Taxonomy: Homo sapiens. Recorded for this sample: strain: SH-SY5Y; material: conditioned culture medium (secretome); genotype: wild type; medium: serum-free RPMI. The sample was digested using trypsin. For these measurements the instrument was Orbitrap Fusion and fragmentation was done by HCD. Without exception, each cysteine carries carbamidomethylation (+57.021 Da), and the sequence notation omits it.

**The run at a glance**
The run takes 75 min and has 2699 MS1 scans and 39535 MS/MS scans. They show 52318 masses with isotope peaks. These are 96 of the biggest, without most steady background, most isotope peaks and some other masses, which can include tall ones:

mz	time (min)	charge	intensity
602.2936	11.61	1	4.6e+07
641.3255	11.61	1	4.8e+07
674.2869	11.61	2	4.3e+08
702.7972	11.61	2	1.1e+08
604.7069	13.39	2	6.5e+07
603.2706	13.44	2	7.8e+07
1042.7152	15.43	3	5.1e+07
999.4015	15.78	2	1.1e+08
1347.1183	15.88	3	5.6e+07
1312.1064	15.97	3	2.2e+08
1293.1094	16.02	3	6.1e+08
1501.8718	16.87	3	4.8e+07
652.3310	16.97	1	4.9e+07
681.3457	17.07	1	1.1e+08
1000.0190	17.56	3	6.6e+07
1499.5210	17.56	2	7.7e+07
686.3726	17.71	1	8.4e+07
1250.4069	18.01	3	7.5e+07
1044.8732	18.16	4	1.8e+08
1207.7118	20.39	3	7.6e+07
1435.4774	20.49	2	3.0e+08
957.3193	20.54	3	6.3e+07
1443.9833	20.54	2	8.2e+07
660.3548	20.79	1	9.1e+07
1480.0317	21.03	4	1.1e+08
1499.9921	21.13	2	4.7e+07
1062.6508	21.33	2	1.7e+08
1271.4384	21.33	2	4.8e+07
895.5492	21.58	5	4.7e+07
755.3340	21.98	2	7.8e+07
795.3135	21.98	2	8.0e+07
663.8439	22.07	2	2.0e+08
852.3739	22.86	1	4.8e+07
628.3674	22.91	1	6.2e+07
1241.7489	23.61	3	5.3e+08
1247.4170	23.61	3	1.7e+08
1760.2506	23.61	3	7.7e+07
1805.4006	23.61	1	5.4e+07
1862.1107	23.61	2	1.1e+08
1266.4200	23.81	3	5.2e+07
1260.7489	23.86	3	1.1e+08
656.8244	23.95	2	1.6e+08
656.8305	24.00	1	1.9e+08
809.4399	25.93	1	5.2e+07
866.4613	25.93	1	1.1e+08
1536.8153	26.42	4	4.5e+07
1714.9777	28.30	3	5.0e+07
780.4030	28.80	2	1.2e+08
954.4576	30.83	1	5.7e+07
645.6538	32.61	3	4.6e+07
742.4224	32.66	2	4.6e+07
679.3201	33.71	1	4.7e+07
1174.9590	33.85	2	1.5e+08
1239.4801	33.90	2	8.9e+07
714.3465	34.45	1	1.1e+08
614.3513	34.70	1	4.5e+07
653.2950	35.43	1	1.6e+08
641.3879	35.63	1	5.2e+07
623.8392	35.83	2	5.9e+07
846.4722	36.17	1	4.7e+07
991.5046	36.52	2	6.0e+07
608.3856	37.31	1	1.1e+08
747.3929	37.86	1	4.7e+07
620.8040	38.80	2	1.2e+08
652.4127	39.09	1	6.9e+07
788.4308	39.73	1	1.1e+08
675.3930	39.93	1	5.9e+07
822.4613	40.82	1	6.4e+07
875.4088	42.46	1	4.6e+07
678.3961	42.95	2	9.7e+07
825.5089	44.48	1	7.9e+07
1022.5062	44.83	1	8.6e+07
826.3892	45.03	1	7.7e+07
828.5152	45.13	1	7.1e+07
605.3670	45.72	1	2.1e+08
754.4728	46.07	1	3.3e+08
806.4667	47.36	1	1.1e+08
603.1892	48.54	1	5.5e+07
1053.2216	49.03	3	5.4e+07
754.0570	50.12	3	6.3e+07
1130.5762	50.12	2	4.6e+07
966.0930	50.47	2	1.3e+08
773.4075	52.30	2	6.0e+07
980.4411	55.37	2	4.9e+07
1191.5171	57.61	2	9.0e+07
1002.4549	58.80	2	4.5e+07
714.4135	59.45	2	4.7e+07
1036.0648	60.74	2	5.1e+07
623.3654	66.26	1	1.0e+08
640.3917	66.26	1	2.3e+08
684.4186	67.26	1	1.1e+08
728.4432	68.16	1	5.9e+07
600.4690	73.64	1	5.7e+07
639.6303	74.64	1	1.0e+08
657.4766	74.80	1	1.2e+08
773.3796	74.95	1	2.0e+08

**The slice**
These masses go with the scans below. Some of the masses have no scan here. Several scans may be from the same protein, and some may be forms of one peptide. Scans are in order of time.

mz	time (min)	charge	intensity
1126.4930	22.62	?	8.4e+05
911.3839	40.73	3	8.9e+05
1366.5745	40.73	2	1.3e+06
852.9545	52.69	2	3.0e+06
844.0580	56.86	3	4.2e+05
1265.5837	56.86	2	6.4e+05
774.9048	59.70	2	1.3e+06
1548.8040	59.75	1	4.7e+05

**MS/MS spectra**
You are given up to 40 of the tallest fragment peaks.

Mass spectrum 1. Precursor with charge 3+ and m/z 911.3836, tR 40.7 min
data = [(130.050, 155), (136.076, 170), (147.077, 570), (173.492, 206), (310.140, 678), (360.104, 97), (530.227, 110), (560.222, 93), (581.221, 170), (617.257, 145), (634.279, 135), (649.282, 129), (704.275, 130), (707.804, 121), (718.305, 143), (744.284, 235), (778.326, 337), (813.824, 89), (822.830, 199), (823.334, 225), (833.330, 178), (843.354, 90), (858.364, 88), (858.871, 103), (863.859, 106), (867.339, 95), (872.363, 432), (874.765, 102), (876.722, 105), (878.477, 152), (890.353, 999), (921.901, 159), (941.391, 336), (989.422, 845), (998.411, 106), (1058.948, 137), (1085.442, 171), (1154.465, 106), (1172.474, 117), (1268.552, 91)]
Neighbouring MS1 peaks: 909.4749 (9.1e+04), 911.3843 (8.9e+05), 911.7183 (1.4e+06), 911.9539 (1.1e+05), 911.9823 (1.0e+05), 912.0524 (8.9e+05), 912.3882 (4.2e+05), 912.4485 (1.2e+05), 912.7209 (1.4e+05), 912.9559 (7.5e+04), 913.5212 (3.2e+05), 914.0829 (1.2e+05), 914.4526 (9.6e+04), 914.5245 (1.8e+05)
Fragment assignments:
147.08: y1 +Q
310.14: y2 +Y
530.23: y4 +GY
617.26: y5 +S
718.31: y6 +T
833.33: y7 +D
890.35: y8 +G
989.42: y9 +V
649.28: b5
778.33: b6 +E
941.39: b7 +Y
998.41: b8 +G
1085.44: b9 +S
1172.47: b10 +S
130.05: y1-17
1154.47: b10-18
360.10: internal-EDD
136.08: imm Y
Peptide candidates:
1. QVYEEEYGSSLEDDVVGDTSGYYQ | near certain, 99%
Protein: Annexin A5 (ANXA5, P08758)

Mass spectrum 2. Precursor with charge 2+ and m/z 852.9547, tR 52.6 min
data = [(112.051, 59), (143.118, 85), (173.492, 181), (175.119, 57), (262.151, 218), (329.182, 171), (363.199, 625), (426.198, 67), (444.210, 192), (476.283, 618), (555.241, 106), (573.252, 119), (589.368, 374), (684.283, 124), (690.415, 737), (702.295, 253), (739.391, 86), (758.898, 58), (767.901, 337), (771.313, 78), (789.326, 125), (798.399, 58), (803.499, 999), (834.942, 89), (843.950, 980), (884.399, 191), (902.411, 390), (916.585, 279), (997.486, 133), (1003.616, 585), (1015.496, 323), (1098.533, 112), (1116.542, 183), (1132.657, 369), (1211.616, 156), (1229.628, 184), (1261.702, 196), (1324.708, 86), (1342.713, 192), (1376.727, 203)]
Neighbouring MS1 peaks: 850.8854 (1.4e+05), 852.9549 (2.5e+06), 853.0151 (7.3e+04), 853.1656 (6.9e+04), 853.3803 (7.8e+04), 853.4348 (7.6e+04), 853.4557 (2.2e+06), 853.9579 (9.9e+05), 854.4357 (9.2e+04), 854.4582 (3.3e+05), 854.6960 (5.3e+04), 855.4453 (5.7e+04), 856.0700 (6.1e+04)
Fragment assignments:
175.12: y1 +R
262.15: y2 +S
363.20: y3 +T
476.28: y4 +L
589.37: y5 +L
690.42: y6 +T
803.50: y7 +L
916.59: y8 +I
1003.62: y9 +S
1132.66: y10 +E
1261.70: y11 +E
1376.73: y12 +D
739.39: y13^2 +T
767.90: y14^2 +G
329.18: b4
444.21: b5 +D
573.25: b6 +E
702.30: b7 +E
789.33: b8 +S
902.41: b9 +I
1015.50: b10 +L
1116.54: b11 +T
1229.63: b12 +L
1342.71: b13 +L
758.90: y14-18^2
426.20: b5-18
555.24: b6-18
684.28: b7-18
771.31: b8-18
884.40: b9-18
997.49: b10-18
1098.53: b11-18
1211.62: b12-18
1324.71: b13-18
143.12: a2
843.95: precursor-18^2
Peptide candidates:
1. GLGTDEESILTLLTSR | near certain, 99%
Protein: Annexin A5 (ANXA5, P08758)

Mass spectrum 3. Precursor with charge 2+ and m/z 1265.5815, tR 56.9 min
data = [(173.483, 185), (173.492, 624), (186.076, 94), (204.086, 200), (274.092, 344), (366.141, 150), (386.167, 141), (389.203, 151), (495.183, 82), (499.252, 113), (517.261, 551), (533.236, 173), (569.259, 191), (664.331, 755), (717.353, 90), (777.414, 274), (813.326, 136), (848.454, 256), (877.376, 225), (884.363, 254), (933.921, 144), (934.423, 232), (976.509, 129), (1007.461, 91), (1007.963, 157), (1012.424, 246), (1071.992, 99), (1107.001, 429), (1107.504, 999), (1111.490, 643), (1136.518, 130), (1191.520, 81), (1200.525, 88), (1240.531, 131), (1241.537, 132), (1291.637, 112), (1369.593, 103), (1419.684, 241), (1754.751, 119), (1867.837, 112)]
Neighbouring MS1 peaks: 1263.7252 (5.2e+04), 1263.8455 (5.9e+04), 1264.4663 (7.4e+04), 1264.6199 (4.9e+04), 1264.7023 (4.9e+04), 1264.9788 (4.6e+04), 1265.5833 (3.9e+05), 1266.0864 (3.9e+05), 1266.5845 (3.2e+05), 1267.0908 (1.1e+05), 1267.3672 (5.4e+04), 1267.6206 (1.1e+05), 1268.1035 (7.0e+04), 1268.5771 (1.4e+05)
Fragment assignments:
389.20: y4
517.26: y5 +Q
664.33: y6 +F
777.41: y7 +L
848.45: y8 +A
976.51: y9 +Q
1419.68: y13
569.26: b6
813.33: b8 +DE
884.36: b9 +A
1012.42: b10 +Q
1111.49: b11 +V
1240.53: b12 +E
499.25: y5-18
386.17: internal-DAQA
1241.54: b12 iso1
Peptide candidates:
1. DPDAGIDEAQVEQDAQALFQAGEL | near certain, 99%
Protein: Annexin A5 (ANXA5, P08758)

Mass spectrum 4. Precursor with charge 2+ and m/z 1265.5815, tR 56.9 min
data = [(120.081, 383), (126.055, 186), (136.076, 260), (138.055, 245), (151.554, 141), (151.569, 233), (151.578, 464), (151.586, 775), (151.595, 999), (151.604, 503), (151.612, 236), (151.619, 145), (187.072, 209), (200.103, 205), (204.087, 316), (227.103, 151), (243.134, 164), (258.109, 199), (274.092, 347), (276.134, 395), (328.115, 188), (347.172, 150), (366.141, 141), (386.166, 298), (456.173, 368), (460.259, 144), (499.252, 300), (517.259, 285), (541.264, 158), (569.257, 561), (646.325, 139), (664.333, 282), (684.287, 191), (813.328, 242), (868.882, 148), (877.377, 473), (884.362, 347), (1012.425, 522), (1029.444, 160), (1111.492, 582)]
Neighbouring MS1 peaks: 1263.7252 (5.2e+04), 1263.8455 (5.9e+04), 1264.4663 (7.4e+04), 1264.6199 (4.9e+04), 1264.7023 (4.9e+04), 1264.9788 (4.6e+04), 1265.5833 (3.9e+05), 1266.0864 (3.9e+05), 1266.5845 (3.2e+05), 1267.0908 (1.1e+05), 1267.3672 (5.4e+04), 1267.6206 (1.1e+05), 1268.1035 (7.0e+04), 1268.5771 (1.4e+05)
The same precursor as scan 3 and at about the same time. Recurring here: scan 3's b6, b8, b9, b10, b11, y5 and y6.
Fragment assignments:
517.26: y5
664.33: y6 +F
328.12: b3 +DPD
456.17: b5 +AG
569.26: b6 +I
684.29: b7 +D
813.33: b8 +E
884.36: b9 +A
1012.43: b10 +Q
1111.49: b11 +V
243.13: y2-18
499.25: y5-18
646.33: y6-18
541.26: a6
258.11: internal-AGE
347.17: internal-FQA
386.17: internal-DAQA
460.26: internal-QALF
120.08: imm F
Peptide candidates:
1. DPDAGIDEAQVEQDAQALFQAGEL | very likely, 90%
Protein: Annexin A5 (ANXA5, P08758)

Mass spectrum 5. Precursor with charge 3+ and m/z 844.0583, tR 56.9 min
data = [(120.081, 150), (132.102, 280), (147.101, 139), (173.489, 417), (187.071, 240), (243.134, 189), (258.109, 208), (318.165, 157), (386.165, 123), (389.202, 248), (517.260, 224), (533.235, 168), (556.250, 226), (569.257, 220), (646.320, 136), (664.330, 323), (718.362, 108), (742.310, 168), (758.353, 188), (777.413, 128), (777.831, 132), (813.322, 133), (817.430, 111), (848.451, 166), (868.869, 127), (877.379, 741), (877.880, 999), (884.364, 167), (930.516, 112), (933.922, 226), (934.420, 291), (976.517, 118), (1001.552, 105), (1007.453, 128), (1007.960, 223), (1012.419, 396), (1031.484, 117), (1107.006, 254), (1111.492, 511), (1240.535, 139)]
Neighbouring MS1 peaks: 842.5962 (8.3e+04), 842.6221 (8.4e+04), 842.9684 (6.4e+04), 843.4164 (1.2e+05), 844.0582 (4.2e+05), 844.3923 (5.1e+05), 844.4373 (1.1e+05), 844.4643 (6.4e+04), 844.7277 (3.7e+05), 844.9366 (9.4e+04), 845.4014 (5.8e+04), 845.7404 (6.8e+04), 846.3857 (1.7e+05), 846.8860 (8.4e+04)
Same neutral mass as scan 3, at another charge and at about the same time. The peaks in common include that scan's b11, b12, y4, y5, y6, y7, y8 and y9.
Fragment assignments:
132.10: y1 +L
318.17: y3 +GE
389.20: y4 +A
517.26: y5 +Q
664.33: y6 +F
777.41: y7 +L
848.45: y8 +A
976.52: y9 +Q
569.26: b6
813.32: b8 +DE
884.36: b9 +A
1012.42: b10 +Q
1111.49: b11 +V
1240.54: b12 +E
243.13: y2-18
646.32: y6-18
258.11: internal-AGE
386.17: internal-DAQA
120.08: imm F
Peptide candidates:
1. DPDAGIDEAQVEQDAQALFQAGEL | near certain, 99%
Protein: Annexin A5 (ANXA5, P08758)

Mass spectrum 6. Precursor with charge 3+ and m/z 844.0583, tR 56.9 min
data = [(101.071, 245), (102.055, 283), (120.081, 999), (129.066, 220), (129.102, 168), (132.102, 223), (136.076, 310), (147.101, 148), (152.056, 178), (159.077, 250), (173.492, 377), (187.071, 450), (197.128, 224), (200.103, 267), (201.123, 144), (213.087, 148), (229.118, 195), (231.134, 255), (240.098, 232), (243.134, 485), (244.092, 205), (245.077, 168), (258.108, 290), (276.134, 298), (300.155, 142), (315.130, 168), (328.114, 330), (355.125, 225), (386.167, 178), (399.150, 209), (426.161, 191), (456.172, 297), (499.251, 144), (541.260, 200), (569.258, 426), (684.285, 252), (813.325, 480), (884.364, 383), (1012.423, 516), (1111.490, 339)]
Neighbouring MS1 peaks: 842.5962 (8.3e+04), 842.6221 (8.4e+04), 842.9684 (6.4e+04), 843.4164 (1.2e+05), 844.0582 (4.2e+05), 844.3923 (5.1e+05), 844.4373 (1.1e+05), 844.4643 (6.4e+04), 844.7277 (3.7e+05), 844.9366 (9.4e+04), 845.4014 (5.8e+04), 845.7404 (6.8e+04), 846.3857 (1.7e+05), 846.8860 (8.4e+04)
The same precursor as scan 5 and at about the same time. Shared peaks include that scan's b6, b8, b9, b10, b11 and y1.
Fragment assignments:
132.10: y1 +L
213.09: b2 +DP
328.11: b3 +D
399.15: b4 +A
456.17: b5 +G
569.26: b6 +I
684.29: b7 +D
813.33: b8 +E
884.36: b9 +A
1012.42: b10 +Q
1111.49: b11 +V
243.13: y2-18
300.16: y3-18
499.25: y5-18
541.26: a6
129.07: internal-AG
159.08: internal-DA-28
187.07: internal-DA
200.10: internal-AQ
201.12: internal-ID-28
229.12: internal-ID
240.10: internal-EQ-18
244.09: internal-QD
245.08: internal-DE
258.11: internal-EQ
276.13: internal-FQ
315.13: internal-QDA
386.17: internal-DAQA
101.07: imm Q
102.06: imm E
120.08: imm F
Peptide candidates:
1. DPDAGIDEAQVEQDAQALFQAGEL | very likely, 90%
Protein: Annexin A5 (ANXA5, P08758)

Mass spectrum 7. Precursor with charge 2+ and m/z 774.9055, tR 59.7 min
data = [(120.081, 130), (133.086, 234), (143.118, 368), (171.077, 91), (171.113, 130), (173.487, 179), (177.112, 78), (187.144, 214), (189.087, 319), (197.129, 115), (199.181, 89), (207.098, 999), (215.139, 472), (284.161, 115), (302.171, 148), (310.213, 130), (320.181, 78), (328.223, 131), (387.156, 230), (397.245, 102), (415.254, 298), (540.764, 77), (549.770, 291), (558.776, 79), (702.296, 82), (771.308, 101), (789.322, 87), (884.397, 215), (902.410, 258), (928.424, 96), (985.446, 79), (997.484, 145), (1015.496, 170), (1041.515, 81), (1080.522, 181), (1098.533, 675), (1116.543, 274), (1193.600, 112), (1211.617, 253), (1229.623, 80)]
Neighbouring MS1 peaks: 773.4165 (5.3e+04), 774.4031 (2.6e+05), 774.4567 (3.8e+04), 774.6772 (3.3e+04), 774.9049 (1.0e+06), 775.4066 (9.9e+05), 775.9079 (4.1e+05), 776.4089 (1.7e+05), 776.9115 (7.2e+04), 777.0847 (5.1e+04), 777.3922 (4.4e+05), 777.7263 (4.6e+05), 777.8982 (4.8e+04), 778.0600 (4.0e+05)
Against scan 2, the neutral mass is about 156.10 Da lighter. The peaks in common include scan 2's b7, b8, b9, b10, b11 and b12. Shifted by that mass: that scan's y3 to 207.10 (y2 here), y4 to 320.18 (y3 here).
Fragment assignments:
207.10: y2 +TS
320.18: y3 +L
171.11: b2 +GL
702.30: b7
789.32: b8 +S
902.41: b9 +I
1015.50: b10 +L
1116.54: b11 +T
1229.62: b12 +L
189.09: y2-18
302.17: y3-18
415.25: y4-18
884.40: b9-18
997.48: b10-18
1098.53: b11-18
1211.62: b12-18
143.12: a2
187.14: internal-LT-28
197.13: internal-LT-18
215.14: internal-LT
310.21: internal-ILT-18
328.22: internal-ILT
Peptide candidates:
1. GLGTDEESILTLLTS | near certain, 99%
Protein: Annexin A5 (ANXA5, P08758)

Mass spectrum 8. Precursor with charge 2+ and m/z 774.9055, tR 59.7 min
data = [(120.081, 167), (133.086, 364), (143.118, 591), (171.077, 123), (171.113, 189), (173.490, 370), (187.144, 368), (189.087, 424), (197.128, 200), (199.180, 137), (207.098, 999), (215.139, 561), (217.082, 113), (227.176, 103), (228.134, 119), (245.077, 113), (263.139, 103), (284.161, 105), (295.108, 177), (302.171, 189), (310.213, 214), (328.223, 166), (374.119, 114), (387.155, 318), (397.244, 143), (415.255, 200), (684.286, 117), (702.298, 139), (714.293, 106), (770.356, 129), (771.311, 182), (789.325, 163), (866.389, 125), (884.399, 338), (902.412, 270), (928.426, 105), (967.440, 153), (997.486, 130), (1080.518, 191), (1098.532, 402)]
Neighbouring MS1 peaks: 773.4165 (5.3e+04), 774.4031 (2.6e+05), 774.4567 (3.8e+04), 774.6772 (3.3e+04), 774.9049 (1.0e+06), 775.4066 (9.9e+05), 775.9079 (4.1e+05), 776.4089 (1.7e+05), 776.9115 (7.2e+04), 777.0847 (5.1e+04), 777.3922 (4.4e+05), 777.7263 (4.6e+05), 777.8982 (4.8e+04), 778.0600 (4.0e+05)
Same precursor as scan 7 and at about the same time. Shared peaks include that scan's b2, b7, b8, b9 and y2.
Fragment assignments:
207.10: y2 +TS
171.11: b2 +GL
228.13: b3 +G
702.30: b7
789.33: b8 +S
902.41: b9 +I
189.09: y2-18
302.17: y3-18
415.26: y4-18
684.29: b7-18
771.31: b8-18
884.40: b9-18
997.49: b10-18
1098.53: b11-18
143.12: a2
187.14: internal-LT-28
197.13: internal-LT-18
199.18: internal-IL-28
215.14: internal-LT
217.08: internal-TD
227.18: internal-IL
245.08: internal-DE
310.21: internal-ILT-18
328.22: internal-ILT
374.12: internal-DEE
Peptide candidates:
1. GLGTDEESILTLLTS | very likely, 90%
Protein: Annexin A5 (ANXA5, P08758)

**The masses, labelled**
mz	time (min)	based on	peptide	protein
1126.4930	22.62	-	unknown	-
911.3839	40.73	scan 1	QVYEEEYGSSLEDDVVGDTSGYYQ	ANXA5
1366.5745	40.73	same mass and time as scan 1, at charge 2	QVYEEEYGSSLEDDVVGDTSGYYQ	ANXA5
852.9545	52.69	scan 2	GLGTDEESILTLLTSR	ANXA5
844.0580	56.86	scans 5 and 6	DPDAGIDEAQVEQDAQALFQAGEL	ANXA5
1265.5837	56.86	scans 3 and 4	DPDAGIDEAQVEQDAQALFQAGEL	ANXA5
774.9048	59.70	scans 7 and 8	GLGTDEESILTLLTS	ANXA5
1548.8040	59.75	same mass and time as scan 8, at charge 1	GLGTDEESILTLLTS	ANXA5

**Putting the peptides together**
- Scans 1, 2, 3, 4, 5, 6, 7 and 8: 4 peptides of Annexin A5 (ANXA5, P08758). These scans cover residues 30-45, 127-150 and 162-185 of its 320 residues.